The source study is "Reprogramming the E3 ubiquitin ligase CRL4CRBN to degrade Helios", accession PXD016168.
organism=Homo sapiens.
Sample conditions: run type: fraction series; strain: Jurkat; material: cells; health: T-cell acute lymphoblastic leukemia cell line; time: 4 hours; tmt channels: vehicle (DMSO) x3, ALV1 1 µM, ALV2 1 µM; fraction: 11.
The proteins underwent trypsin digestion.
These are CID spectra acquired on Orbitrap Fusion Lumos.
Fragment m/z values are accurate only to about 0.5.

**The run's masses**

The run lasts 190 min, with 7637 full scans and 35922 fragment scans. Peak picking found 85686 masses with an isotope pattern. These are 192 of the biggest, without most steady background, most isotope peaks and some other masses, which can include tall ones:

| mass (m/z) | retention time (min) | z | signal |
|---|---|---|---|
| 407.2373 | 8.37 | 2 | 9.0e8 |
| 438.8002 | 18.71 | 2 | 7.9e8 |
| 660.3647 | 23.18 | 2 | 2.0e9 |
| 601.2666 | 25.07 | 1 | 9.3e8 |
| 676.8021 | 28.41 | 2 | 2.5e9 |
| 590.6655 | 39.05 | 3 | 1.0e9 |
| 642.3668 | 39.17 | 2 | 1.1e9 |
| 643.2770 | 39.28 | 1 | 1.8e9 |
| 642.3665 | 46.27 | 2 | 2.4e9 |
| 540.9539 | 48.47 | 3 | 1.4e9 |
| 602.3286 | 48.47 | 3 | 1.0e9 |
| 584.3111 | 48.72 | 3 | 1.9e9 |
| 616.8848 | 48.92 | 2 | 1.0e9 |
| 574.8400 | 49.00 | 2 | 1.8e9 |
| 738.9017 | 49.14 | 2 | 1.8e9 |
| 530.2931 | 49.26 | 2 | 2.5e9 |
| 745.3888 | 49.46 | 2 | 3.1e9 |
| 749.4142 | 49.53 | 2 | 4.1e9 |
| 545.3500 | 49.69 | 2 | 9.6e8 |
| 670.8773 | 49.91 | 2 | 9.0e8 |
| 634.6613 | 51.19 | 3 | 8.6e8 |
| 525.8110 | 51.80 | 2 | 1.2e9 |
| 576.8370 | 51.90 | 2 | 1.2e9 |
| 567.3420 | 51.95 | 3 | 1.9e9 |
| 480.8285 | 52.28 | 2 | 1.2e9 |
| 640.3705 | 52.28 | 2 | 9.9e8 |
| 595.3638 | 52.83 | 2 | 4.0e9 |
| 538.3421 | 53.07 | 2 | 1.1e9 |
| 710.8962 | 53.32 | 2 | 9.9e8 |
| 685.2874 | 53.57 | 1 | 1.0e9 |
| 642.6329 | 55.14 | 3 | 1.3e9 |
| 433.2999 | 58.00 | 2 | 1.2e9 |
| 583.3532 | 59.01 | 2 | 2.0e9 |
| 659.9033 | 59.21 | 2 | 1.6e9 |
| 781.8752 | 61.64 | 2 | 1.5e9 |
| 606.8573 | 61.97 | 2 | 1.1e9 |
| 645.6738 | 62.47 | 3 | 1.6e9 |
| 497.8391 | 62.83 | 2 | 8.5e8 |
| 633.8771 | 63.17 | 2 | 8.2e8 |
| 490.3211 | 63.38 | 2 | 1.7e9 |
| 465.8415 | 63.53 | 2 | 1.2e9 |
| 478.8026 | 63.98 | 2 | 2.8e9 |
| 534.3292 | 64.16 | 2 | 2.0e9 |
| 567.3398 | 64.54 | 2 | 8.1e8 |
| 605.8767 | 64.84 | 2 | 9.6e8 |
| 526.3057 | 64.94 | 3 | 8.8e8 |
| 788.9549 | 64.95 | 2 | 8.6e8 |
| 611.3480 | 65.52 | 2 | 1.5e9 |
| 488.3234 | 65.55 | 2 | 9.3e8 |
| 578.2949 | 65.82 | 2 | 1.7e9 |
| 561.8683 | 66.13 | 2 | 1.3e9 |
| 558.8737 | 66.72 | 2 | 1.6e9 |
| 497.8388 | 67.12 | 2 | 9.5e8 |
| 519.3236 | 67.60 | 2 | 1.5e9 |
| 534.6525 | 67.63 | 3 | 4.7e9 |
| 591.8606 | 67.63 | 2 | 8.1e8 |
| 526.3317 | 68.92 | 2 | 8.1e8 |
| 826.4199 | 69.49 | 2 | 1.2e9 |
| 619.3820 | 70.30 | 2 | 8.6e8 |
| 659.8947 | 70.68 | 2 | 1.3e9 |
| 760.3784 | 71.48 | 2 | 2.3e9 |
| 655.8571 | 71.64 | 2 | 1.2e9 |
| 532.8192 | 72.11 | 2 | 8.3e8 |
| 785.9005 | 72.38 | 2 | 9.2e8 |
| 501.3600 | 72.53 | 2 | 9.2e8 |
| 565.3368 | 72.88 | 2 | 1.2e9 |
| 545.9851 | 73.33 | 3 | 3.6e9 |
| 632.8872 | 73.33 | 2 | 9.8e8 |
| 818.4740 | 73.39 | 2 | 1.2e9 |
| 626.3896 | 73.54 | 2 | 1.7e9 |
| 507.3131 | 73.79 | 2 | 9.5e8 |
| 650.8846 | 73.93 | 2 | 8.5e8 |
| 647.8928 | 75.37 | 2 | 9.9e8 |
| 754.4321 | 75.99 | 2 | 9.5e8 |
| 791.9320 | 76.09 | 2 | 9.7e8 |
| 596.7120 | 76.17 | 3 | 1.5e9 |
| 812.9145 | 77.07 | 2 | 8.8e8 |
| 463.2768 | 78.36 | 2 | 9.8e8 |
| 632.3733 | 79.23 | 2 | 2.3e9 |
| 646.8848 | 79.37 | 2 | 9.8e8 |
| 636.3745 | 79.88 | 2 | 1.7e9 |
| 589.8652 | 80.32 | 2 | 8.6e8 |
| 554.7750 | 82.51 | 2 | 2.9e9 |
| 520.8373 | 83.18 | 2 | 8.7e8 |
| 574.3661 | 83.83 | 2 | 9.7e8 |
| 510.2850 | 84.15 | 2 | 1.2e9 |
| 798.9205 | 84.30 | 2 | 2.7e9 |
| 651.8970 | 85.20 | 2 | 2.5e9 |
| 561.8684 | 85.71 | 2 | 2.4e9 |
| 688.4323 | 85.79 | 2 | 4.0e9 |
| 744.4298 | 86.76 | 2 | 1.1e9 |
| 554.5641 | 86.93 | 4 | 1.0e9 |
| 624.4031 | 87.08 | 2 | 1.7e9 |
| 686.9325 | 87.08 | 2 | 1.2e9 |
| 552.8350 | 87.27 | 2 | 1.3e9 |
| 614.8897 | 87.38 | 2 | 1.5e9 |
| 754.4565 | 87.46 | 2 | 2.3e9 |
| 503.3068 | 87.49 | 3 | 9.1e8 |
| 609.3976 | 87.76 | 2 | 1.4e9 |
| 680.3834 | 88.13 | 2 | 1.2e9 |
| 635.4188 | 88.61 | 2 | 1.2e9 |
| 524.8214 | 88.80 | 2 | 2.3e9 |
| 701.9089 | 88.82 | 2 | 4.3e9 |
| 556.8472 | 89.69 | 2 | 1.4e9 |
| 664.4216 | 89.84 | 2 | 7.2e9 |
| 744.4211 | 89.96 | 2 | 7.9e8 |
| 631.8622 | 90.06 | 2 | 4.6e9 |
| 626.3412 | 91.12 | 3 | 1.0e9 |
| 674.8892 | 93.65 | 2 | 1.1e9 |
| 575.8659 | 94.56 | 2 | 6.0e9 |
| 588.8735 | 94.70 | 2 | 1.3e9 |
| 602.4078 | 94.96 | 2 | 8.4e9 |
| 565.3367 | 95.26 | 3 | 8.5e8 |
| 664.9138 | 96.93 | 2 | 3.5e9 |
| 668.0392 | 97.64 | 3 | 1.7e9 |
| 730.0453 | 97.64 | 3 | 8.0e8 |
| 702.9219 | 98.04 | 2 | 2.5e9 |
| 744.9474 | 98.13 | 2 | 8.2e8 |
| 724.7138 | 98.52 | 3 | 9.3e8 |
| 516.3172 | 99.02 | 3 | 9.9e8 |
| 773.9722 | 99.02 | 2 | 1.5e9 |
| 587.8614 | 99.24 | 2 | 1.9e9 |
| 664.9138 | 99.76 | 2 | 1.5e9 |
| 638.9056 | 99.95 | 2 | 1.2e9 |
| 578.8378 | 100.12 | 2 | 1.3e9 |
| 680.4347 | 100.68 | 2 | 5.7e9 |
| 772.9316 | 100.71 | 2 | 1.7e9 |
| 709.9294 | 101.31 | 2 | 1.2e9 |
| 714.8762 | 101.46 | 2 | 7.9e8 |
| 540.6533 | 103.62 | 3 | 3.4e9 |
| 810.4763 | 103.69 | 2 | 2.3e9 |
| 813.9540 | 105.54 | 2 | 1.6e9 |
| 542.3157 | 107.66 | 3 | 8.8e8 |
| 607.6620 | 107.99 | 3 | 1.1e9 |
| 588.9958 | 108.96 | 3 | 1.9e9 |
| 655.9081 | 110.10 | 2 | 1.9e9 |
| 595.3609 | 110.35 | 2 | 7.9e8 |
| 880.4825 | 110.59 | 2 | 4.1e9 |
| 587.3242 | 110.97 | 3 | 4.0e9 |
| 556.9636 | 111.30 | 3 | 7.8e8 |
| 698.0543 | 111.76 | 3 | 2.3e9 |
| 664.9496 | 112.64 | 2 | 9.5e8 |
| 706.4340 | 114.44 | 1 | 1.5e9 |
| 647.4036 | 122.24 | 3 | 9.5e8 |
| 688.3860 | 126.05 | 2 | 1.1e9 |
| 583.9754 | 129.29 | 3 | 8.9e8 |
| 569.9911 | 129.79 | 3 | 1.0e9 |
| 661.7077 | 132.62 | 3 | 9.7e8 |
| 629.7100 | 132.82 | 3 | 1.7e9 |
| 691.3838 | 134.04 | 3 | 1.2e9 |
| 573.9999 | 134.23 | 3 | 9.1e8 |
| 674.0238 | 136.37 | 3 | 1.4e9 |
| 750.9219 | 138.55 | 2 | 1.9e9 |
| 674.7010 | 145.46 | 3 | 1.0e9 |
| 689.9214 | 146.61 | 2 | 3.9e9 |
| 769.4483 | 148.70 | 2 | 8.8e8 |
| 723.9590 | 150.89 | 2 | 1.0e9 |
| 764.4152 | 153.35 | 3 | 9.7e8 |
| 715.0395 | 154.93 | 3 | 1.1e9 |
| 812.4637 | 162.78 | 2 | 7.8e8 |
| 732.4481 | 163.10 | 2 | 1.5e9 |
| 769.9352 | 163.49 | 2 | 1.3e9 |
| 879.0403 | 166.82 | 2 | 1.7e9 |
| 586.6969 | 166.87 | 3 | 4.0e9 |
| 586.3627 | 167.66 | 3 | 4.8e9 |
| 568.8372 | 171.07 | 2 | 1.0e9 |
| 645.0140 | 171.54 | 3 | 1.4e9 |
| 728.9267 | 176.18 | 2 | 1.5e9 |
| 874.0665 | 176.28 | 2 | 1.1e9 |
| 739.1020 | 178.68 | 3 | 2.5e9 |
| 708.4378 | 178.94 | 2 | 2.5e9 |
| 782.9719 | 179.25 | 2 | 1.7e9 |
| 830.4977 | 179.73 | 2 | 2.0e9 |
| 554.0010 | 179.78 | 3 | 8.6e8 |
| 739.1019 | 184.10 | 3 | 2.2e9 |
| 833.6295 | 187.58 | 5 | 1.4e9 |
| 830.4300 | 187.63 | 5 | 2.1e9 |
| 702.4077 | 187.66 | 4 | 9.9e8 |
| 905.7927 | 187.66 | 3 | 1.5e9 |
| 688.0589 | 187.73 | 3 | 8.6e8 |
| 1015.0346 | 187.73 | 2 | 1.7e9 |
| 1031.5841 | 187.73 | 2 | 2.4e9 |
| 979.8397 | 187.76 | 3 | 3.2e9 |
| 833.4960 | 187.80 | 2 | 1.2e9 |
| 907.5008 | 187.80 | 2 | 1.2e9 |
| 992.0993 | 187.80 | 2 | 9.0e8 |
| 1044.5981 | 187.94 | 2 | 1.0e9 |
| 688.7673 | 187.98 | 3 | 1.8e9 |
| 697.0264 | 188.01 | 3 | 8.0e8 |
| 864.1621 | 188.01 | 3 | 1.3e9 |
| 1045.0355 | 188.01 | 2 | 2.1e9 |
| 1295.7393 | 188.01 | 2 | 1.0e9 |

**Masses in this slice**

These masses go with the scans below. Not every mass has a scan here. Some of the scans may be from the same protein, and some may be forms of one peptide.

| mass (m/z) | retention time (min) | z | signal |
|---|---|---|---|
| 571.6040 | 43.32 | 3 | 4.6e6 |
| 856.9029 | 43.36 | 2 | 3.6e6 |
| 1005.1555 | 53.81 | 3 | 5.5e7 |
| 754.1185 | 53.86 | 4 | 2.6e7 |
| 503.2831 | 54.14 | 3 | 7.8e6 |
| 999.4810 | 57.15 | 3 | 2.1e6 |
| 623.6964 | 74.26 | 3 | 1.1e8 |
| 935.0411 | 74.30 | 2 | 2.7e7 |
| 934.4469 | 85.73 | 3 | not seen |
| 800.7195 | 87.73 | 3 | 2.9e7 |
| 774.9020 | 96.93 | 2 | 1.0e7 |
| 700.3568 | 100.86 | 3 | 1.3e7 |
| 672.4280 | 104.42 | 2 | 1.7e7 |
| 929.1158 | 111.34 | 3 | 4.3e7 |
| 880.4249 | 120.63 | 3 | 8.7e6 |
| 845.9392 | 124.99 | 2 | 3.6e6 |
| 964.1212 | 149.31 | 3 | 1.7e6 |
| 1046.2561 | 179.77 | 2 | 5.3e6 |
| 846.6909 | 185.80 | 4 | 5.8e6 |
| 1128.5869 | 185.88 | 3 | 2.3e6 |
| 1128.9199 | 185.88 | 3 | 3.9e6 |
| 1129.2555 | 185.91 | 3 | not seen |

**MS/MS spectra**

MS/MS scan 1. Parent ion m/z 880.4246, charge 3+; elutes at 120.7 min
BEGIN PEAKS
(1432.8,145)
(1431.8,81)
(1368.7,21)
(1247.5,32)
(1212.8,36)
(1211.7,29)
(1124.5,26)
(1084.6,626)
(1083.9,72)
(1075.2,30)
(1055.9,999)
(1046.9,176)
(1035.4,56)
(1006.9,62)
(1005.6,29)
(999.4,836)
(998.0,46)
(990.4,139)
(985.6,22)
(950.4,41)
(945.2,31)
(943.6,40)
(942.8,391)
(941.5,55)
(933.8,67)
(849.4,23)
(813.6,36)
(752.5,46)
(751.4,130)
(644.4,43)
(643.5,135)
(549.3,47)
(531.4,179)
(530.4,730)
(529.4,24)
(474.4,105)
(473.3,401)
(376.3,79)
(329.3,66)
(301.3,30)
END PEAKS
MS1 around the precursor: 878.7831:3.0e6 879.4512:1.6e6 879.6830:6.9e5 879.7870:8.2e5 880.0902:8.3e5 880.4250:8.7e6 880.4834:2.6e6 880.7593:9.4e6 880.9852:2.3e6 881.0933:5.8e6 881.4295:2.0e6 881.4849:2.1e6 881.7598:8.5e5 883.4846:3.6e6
Matches:
1. (tmt)-VSS(ph)PAPM(ox)EGGEEEEELLGPK(tmt) (0.70)
2. (tmt)-VS(ph)SPAPM(ox)EGGEEEEELLGPK(tmt) (0.15)
Localization is not certain.
Marked peaks (top candidate): 301.3 a1, 329.3 b1, 376.3 y1, 473.3 y2, 474.4 y2 isotope, 530.4 y3, 531.4 y3 isotope, 643.5 y4, 644.4 y4 isotope, 751.4 b5, 752.5 b5 isotope, 813.6 b13++, 942.8 b15++, 945.2 y15++, 990.4 b16-H2O++ or b16-NH3++, 999.4 b16++, 1046.9 b17-H2O++ or b17-NH3++, 1055.9 b17++, 1075.2 b18-H2O++, 1124.5 b8

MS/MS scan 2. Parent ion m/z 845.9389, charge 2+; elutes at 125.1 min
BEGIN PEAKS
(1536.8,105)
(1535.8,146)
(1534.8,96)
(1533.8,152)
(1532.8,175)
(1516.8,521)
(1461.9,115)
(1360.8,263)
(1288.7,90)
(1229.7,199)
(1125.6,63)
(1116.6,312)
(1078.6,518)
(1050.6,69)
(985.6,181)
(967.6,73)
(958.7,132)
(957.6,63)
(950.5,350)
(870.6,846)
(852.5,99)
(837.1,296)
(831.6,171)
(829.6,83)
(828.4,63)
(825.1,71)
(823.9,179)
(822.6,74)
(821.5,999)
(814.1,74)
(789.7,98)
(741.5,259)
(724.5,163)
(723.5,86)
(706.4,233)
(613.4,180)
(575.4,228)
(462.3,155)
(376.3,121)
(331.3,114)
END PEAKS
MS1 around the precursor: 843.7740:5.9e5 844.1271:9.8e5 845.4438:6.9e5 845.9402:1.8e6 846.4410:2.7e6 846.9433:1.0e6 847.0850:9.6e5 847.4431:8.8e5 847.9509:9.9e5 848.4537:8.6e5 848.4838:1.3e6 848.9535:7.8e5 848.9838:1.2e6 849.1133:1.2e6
Matches:
1. (tmt)-TMLMDEQPLLDR (0.99)
Marked peaks: 331.3 b1, 462.3 b2, 575.4 b3, 613.4 y5, 706.4 b4, 723.5 y6-H2O, 724.5 y6-NH3, 741.5 y6, 821.5 b5, 822.6 b5 isotope, 837.1 parent-H2O++, 852.5 y7-H2O, 870.6 y7, 950.5 b6, 967.6 y8-H2O, 985.6 y8, 1050.6 a7, 1078.6 b7, 1116.6 y9, 1229.7 y10, 1288.7 b9, 1360.8 y11, 1516.8 b11

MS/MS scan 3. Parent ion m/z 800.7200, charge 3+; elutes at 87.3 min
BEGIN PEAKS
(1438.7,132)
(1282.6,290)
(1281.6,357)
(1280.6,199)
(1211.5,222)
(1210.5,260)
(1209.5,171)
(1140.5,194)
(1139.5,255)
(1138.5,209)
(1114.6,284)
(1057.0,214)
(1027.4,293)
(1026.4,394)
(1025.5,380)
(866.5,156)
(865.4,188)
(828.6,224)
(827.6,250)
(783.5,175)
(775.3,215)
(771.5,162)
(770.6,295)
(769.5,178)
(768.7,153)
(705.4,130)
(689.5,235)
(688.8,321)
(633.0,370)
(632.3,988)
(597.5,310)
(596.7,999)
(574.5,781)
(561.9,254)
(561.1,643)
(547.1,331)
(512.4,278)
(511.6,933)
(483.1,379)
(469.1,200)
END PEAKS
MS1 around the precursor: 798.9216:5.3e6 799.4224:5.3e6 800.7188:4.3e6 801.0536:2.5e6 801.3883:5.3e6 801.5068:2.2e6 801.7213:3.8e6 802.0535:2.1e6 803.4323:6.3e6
Matches:
1. (tmt)-PIC(cam)AVGHGVAALC(cam)C(cam)ATNEDR (0.99)
Marked peaks: 483.1 b7++, 511.6 b8++, 561.1 b9++, 596.7 b10++, 632.3 b11++, 688.8 b12++, 705.4 y6, 768.7 b13++, 770.6 b5, 771.5 b5 isotope, 827.6 b6, 865.4 y7, 1025.5 y8, 1138.5 y9, 1209.5 y10, 1280.6 y11

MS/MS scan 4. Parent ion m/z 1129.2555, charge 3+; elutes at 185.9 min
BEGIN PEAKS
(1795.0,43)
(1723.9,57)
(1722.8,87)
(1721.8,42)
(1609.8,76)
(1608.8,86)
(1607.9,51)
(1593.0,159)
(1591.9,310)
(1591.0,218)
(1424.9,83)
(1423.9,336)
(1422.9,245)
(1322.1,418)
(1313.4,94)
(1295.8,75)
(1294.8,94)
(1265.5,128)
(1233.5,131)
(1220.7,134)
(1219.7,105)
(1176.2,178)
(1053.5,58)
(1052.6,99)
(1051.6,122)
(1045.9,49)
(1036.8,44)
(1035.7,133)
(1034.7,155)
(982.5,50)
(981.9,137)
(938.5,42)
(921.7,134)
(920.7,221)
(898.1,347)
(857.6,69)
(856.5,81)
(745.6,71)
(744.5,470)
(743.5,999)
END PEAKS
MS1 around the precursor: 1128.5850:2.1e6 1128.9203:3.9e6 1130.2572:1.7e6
Matches:
1. (tmt)-AVPNPVINPYQPAPPSGYFM(ox)AAIPQTQN(deam)R selected as M+1 (0.35)
2. (tmt)-AVPNPVINPYQPAPPSGYFM(ox)AAIPQTQNR selected as M+2 (0.35)
3. (tmt)-AVPNPVINPYQPAPPSGYFM(ox)AAIPQ(deam)TQNR selected as M+1 (0.10)
4. (tmt)-AVPNPVINPYQPAPPSGYFM(ox)AAIPQTQ(deam)NR selected as M+1 (0.10)
5. none of these (0.10)
Either deamidation, or the instrument picked a heavier isotope.
Marked peaks (top candidate): 898.1 y16++, 920.7 b7, 921.7 b7 isotope, 981.9 y18++, 1034.7 b8, 1045.9 y19++, 1176.2 y21++, 1233.5 y22++, 1294.8 b10, 1295.8 b10 isotope, 1422.9 b11, 1591.0 b13, 1795.0 y16

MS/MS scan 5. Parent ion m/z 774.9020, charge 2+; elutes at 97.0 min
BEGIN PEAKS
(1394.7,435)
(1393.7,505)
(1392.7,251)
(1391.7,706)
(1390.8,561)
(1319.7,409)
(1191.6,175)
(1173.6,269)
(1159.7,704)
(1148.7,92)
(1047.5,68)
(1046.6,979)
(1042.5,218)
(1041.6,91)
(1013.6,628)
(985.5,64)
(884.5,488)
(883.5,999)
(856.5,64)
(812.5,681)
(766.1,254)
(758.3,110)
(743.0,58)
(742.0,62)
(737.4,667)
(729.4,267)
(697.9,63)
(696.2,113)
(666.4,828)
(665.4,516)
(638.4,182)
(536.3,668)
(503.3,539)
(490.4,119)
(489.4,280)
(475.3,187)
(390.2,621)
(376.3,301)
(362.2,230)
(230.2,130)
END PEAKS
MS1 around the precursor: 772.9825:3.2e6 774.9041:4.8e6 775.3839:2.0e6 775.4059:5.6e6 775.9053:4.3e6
Matches:
1. (tmt)-C(cam)LYAFEC(cam)K(tmt) (0.99)
Marked peaks: 362.2 a1, 376.3 y1, 390.2 b1, 475.3 a2, 503.3 b2, 536.3 y2, 638.4 a3, 665.4 y3, 666.4 b3, 737.4 b4, 766.1 parent-H2O++, 812.5 y4, 856.5 a5, 883.5 y5, 985.5 a6, 1013.6 b6, 1046.6 y6, 1047.5 y6 isotope, 1159.7 y7, 1173.6 b7

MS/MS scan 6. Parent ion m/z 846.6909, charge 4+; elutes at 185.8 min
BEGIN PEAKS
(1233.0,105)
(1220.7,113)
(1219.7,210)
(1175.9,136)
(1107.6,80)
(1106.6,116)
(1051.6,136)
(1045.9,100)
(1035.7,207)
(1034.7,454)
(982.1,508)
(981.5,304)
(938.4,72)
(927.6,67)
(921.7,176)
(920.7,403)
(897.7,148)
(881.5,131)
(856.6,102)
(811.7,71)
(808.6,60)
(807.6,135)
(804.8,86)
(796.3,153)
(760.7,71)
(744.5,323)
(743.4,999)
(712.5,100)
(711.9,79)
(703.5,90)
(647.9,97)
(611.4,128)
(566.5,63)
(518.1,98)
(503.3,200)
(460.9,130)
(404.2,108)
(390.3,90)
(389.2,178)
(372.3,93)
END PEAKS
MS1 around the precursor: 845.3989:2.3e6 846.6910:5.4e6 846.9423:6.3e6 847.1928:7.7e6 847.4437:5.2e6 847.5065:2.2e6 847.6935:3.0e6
Matches:
1. (tmt)-AVPNPVINPYQPAPPSGYFM(ox)AAIPQTQNR (0.90)
Marked peaks: 372.3 a2 or y6++, 460.9 b7++, 566.5 b9++, 611.4 b4, 647.9 b10++, 711.9 b11++, 743.4 y6, 744.5 y6 isotope, 760.7 b12++, 807.6 b6, 808.6 b6 isotope, 856.6 y7, 897.7 y16++, 920.7 b7, 921.7 b7 isotope, 927.6 y8, 981.5 y18++, 1034.7 b8, 1035.7 b8 isotope, 1045.9 y19++, 1175.9 y21++, 1233.0 y22++

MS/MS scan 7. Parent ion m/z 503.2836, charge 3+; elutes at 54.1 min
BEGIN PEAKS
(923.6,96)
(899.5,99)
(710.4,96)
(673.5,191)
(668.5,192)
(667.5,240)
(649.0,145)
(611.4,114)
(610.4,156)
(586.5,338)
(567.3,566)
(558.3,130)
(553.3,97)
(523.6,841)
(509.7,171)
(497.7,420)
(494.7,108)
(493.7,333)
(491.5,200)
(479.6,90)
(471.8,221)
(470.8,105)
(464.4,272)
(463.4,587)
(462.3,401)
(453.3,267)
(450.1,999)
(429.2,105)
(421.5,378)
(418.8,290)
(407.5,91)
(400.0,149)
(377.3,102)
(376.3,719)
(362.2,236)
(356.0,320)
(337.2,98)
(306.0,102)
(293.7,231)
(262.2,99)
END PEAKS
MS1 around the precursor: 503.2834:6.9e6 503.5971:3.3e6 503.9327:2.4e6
Matches:
1. (tmt)-HITEMGFSK(tmt) (0.99)
Marked peaks: 306.0 y3++, 356.0 b4++, 376.3 y1, 377.3 y1 isotope, 400.0 y5++, 421.5 b5++, 450.1 b6++, 462.3 b2-H2O, 463.4 y2, 497.7 parent-H2O+++, 523.6 b7++, 553.3 a3, 567.3 b8++, 610.4 y3, 667.5 y4, 710.4 b4

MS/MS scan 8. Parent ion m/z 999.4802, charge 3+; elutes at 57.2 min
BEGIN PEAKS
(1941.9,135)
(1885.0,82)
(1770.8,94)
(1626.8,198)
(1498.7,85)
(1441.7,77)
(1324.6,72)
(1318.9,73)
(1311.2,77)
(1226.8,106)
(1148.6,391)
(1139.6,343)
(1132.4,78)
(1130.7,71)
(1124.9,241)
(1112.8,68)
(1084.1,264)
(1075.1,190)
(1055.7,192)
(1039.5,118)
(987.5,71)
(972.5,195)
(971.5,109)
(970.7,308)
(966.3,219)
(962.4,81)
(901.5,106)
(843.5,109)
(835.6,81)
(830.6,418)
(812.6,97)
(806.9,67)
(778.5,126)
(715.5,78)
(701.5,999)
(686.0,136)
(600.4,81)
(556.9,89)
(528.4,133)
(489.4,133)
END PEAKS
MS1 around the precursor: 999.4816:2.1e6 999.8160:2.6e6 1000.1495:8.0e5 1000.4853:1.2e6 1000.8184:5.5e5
Matches:
1. (tmt)-ELQDGAESN(-nh3)GGGGGGGAGSGGGPGAEPDLK(tmt) (0.70)
2. none of these (0.30)
Marked peaks: 489.4 y2, 528.4 y8++, 556.9 y9++, 600.4 b3, 686.0 y13++, 701.5 y4, 715.5 b4, 778.5 y16++ or b16++, 806.9 y17++, 812.6 y5-H2O, 830.6 y5, 835.6 y18++, 843.5 b6, 901.5 y6, 972.5 b7, 1039.5 b24-H2O++, 1055.7 y8, 1075.1 b25-H2O++, 1084.1 b25++, 1112.8 y9, 1132.4 y26-H2O++, 1139.6 b26-H2O++ or b9-NH3, 1148.6 b26++, 1226.8 y11, 1498.7 b15, 1626.8 b17, 1770.8 b19, 1885.0 b21, 1941.9 b22

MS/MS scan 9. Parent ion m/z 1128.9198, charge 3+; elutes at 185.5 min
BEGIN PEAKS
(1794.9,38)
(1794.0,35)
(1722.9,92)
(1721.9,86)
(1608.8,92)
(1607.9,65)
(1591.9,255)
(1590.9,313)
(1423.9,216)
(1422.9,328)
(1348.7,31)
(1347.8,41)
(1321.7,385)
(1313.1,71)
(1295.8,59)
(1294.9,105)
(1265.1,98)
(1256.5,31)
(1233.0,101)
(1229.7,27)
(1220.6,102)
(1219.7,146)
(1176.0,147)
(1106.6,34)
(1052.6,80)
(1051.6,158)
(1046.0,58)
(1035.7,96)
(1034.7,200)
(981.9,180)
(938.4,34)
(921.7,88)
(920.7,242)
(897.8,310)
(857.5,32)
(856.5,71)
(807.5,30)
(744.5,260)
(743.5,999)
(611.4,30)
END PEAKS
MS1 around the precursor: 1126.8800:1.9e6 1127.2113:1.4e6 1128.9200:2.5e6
Matches:
1. (tmt)-AVPNPVINPYQ(deam)PAPPSGYFM(ox)AAIPQTQNR (0.45)
2. (tmt)-AVPNPVINPYQPAPPSGYFM(ox)AAIPQTQNR selected as M+1 (0.20)
3. (tmt)-AVPNPVIN(deam)PYQPAPPSGYFM(ox)AAIPQTQNR (0.15)
4. (tmt)-AVPNPVINPYQPAPPSGYFM(ox)AAIPQTQN(deam)R (0.05)
5. none of these (0.15)
Either deamidation, or the instrument picked a heavier isotope.
Marked peaks (top candidate): 611.4 b4, 743.5 y6, 744.5 y6 isotope, 807.5 b6, 856.5 y7, 857.5 y7 isotope, 897.8 y16++, 920.7 b7, 921.7 b7 isotope, 981.9 y18++, 1034.7 b8, 1035.7 b8 isotope, 1046.0 y19++, 1176.0 y21++, 1229.7 b21++, 1233.0 y22++, 1256.5 b22-H2O++, 1265.1 b22++, 1294.9 b10, 1295.8 b10 isotope, 1321.7 b23++, 1794.0 y16, 1794.9 y16 isotope

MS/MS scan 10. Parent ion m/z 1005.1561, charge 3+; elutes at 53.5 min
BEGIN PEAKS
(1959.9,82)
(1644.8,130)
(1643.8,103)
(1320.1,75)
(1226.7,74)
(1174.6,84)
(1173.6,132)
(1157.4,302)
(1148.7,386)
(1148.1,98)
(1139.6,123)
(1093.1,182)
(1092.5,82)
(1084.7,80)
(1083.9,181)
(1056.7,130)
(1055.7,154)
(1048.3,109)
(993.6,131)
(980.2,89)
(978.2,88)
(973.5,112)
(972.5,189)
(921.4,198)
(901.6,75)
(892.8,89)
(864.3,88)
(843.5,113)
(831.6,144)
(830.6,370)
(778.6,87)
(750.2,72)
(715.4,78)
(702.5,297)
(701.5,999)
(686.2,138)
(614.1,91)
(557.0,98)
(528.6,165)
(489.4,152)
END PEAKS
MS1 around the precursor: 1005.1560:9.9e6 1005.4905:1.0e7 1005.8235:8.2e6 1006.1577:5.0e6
Matches:
1. (tmt)-ELQDGAESNGGGGGGGAGSGGGPGAEPDLK(tmt) (0.99)
Marked peaks: 489.4 y2, 528.6 y8++, 557.0 y9++, 614.1 y11++, 686.2 y13++, 701.5 y4, 702.5 y4 isotope, 715.4 b4, 750.2 y15++, 778.6 y16++, 830.6 y5, 831.6 y5 isotope, 843.5 b6, 864.3 y19++, 892.8 y20++, 901.6 y6, 921.4 y21++, 972.5 b7, 973.5 b7 isotope, 978.2 y22++, 980.2 b22++, 1048.3 b24-H2O++, 1055.7 y8, 1056.7 y8 isotope, 1092.5 b25++, 1148.1 b26-H2O++, 1157.4 b26++, 1173.6 b9, 1174.6 b9 isotope, 1226.7 y11, 1643.8 b17, 1644.8 b17 isotope

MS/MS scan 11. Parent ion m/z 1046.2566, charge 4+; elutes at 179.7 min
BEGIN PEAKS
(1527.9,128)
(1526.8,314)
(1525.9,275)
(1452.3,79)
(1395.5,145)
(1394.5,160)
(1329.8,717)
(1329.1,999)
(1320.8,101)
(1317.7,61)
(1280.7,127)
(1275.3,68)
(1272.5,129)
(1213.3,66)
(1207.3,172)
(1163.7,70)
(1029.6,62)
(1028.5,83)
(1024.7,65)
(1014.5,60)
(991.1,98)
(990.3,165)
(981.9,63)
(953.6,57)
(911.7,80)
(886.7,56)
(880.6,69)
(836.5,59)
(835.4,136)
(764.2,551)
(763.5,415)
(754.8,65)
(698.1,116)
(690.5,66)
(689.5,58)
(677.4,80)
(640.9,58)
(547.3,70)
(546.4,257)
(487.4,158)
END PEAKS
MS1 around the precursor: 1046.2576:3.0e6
Matches:
1. (tmt)-VSAPPGTNAQQNMPPQMMGGPIQASAEVAQQGTMWQGR selected as M+1 (0.55)
2. none of these (0.45)
Marked peaks: 487.4 b3, 546.4 y4, 547.3 y4 isotope, 640.9 b11++, 677.4 y5, 698.1 b12++, 763.5 b13++, 835.4 y7, 836.5 y7 isotope, 953.6 b8, 990.3 b17++, 1024.7 b9, 1272.5 b23-H2O++, 1280.7 b11, 1329.1 y25++, 1394.5 y26++, 1525.9 b13, 1526.8 b13 isotope

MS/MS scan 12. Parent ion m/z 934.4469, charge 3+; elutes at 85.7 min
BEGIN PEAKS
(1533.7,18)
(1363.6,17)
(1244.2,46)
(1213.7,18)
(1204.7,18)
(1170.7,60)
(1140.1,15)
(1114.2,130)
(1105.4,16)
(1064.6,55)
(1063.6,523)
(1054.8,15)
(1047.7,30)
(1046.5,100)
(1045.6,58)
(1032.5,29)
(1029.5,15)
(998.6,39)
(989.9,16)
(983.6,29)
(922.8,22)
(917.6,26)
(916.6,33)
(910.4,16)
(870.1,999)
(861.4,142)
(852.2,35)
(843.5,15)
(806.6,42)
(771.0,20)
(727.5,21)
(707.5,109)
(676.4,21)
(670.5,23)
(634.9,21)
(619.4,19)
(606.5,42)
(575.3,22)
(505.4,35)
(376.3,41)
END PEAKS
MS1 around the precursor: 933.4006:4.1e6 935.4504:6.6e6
Matches:
1. NAEFLTC(cam)NIPTSNASNNM(ox)VTTEK(tmt) (0.99)
Marked peaks: 376.3 y1, 505.4 y2, 575.3 b5, 606.5 y3, 634.9 y9++, 670.5 y10++, 676.4 b6, 707.5 y4, 727.5 y11++, 806.6 y5, 861.4 y14-H2O++ or y14-NH3++, 870.1 y14++, 983.6 y16++, 998.6 b18++, 1045.6 b9-H2O, 1046.5 b9-NH3, 1047.7 b9-NH3 isotope, 1063.6 b9 or y17++, 1114.2 y18++, 1170.7 y19++, 1244.2 y20++, 1533.7 b14

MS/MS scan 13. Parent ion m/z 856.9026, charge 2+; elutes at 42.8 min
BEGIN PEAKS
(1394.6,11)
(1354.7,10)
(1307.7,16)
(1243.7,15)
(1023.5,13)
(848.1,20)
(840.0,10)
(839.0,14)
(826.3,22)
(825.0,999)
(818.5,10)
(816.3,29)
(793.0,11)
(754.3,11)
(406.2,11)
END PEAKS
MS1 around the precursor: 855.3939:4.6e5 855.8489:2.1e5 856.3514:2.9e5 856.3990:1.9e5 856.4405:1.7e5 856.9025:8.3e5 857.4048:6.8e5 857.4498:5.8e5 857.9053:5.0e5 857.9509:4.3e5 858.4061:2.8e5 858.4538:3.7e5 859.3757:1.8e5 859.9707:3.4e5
Matches:
1. (tmt)-EAM(ox)IQC(cam)SLEAC(cam)R (0.90)
Marked peaks: 406.2 y3, 818.5 b5, 1307.7 b9

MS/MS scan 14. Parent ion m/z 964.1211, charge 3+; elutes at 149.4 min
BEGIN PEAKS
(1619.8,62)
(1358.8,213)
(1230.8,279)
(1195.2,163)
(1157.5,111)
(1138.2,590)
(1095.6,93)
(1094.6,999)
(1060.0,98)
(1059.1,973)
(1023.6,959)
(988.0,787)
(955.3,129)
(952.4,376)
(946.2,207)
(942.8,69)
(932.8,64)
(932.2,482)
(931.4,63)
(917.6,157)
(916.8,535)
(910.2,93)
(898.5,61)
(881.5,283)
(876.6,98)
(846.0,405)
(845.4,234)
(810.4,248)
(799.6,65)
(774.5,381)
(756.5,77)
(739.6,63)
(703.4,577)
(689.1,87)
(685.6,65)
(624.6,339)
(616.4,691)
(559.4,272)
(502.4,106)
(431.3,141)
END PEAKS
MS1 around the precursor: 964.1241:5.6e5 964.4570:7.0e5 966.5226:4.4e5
Matches:
1. (tmt)-GPADM(ox)ASQC(cam)WGAAAAAAAAAAASGGAQQR (0.90)
Marked peaks: 431.3 y3, 502.4 y4, 559.4 y5, 616.4 y6, 703.4 y7, 739.6 b12++, 756.5 y8-H2O, 774.5 y8, 810.4 b14++, 845.4 y9, 846.0 b15++, 881.5 b16++, 898.5 y10-H2O, 916.8 b17++, 952.4 b18++, 988.0 b19++, 1023.6 b20++, 1059.1 b21++, 1094.6 b22++, 1138.2 b23++, 1157.5 b24-H2O++, 1195.2 b25++, 1230.8 b26++, 1358.8 b28++, 1619.8 b14

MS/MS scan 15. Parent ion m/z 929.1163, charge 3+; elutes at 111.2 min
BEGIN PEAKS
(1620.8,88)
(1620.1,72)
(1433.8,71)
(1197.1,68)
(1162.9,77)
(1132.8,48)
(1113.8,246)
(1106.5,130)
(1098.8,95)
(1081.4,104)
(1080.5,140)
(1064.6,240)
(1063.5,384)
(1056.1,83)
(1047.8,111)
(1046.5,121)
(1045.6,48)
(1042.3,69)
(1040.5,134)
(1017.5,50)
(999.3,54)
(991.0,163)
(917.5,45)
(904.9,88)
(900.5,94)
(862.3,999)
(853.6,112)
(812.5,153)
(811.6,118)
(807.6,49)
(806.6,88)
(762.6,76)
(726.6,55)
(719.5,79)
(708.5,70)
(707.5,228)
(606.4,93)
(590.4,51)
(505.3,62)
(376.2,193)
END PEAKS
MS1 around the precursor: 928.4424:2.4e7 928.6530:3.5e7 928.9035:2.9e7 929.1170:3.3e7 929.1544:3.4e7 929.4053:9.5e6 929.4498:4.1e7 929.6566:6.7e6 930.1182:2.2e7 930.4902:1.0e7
Compared with scan 12, this peptide measures about 15.99 Da lighter. Shared peaks include that scan's y1, y2, y3, y4 and y5. Moved by the same mass, divided by the ion's charge: that scan's y11++ to 719.5, y14++ to 862.3, y18++ to 1106.5, y19++ to 1162.9.
Matches:
1. NAEFLTC(cam)NIPTSNASNNMVTTEK(tmt) (0.99)
Marked peaks: 376.2 y1, 505.3 y2, 606.4 y3, 707.5 y4, 708.5 y4 isotope, 719.5 y11++, 806.6 y5, 807.6 y5 isotope, 862.3 y14++, 1045.6 b9-H2O, 1046.5 b9-NH3 or y17-H2O++, 1063.5 b9, 1064.6 b9 isotope, 1106.5 y18++, 1162.9 y19++, 1620.8 b15

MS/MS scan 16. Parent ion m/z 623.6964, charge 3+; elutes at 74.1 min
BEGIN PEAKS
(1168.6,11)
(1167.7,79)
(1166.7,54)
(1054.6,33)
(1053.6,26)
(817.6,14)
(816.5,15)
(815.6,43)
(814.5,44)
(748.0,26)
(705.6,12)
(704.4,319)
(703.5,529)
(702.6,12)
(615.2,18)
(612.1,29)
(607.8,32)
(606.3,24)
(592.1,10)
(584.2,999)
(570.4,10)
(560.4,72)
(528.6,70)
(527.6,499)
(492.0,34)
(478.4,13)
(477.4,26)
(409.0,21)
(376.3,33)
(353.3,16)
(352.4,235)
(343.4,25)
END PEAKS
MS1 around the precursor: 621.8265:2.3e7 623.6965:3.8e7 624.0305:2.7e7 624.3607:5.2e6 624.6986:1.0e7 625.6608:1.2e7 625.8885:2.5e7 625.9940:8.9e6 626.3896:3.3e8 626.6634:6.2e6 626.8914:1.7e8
Matches:
1. (tmt)-SVPETAPAAIPETK(tmt) (0.90)
Marked peaks: 352.4 y4++, 376.3 y1, 409.0 y5++, 477.4 y2, 492.0 b8++, 527.6 b9++, 584.2 b10++, 606.3 y3, 703.5 y4, 704.4 y4 isotope, 814.5 b6, 1053.6 b9, 1166.7 b10

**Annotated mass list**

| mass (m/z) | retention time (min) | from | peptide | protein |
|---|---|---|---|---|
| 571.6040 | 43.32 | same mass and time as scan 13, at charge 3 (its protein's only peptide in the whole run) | (tmt)-EAM(ox)IQC(cam)SLEAC(cam)R | SLC4A1AP (rests on one peptide) |
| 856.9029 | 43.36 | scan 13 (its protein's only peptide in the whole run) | (tmt)-EAM(ox)IQC(cam)SLEAC(cam)R | SLC4A1AP (rests on one peptide) |
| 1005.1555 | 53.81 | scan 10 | (tmt)-ELQDGAESNGGGGGGGAGSGGGPGAEPDLK(tmt) | ARID1A |
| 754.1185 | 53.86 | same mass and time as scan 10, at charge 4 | (tmt)-ELQDGAESNGGGGGGGAGSGGGPGAEPDLK(tmt) | ARID1A |
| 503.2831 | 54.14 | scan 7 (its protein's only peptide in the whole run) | (tmt)-HITEMGFSK(tmt) | TDRD3 (rests on one peptide) |
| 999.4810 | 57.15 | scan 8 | (tmt)-ELQDGAESN(-nh3)GGGGGGGAGSGGGPGAEPDLK(tmt) (uncertain) | ARID1A, if the peptide is right |
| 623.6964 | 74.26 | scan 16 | (tmt)-SVPETAPAAIPETK(tmt) | ADAR |
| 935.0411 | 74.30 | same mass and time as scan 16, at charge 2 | (tmt)-SVPETAPAAIPETK(tmt) | ADAR |
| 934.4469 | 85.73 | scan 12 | NAEFLTC(cam)NIPTSNASNNM(ox)VTTEK(tmt) | ADAR |
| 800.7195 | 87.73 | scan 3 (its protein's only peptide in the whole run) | (tmt)-PIC(cam)AVGHGVAALC(cam)C(cam)ATNEDR | GATD1 (rests on one peptide) |
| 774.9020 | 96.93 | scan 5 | (tmt)-C(cam)LYAFEC(cam)K(tmt) | ARID1A |
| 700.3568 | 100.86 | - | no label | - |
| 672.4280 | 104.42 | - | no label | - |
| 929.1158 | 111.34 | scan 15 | NAEFLTC(cam)NIPTSNASNNMVTTEK(tmt) | ADAR |
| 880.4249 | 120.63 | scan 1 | (tmt)-VSS(ph)PAPM(ox)EGGEEEEELLGPK(tmt) (site uncertain) | ARID1A |
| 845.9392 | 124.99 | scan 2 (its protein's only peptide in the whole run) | (tmt)-TMLMDEQPLLDR | DGKQ (rests on one peptide) |
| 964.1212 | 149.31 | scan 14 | (tmt)-GPADM(ox)ASQC(cam)WGAAAAAAAAAAASGGAQQR | ARID1A |
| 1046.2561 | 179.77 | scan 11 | (tmt)-VSAPPGTNAQQNMPPQMMGGPIQASAEVAQQGTMWQGR selected as M+1 (uncertain) | ARID1A, if the peptide is right |
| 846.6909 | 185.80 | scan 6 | (tmt)-AVPNPVINPYQPAPPSGYFM(ox)AAIPQTQNR | PABPC1 |
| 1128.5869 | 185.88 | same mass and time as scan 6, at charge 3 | (tmt)-AVPNPVINPYQPAPPSGYFM(ox)AAIPQTQNR | PABPC1 |
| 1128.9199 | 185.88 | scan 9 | (tmt)-AVPNPVINPYQ(deam)PAPPSGYFM(ox)AAIPQTQNR (uncertain) | PABPC1 |
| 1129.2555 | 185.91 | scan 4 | (tmt)-AVPNPVINPYQPAPPSGYFM(ox)AAIPQTQN(deam)R selected as M+1 (uncertain) | PABPC1 |

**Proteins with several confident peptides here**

- Scans 1, 5, 10 and 14: 4 peptides of AT-rich interactive domain-containing protein 1A (ARID1A, O14497). These scans cover residues 72-101, 328-356, 1099-1106 and 1753-1772 of its 2285 residues. Scans 8 and 11 may belong here too.
- Scans 12, 15 and 16: 2 peptides of Double-stranded RNA-specific adenosine deaminase (ADAR, P55265). These scans cover residues 371-384 and 386-408 of its 1226 residues.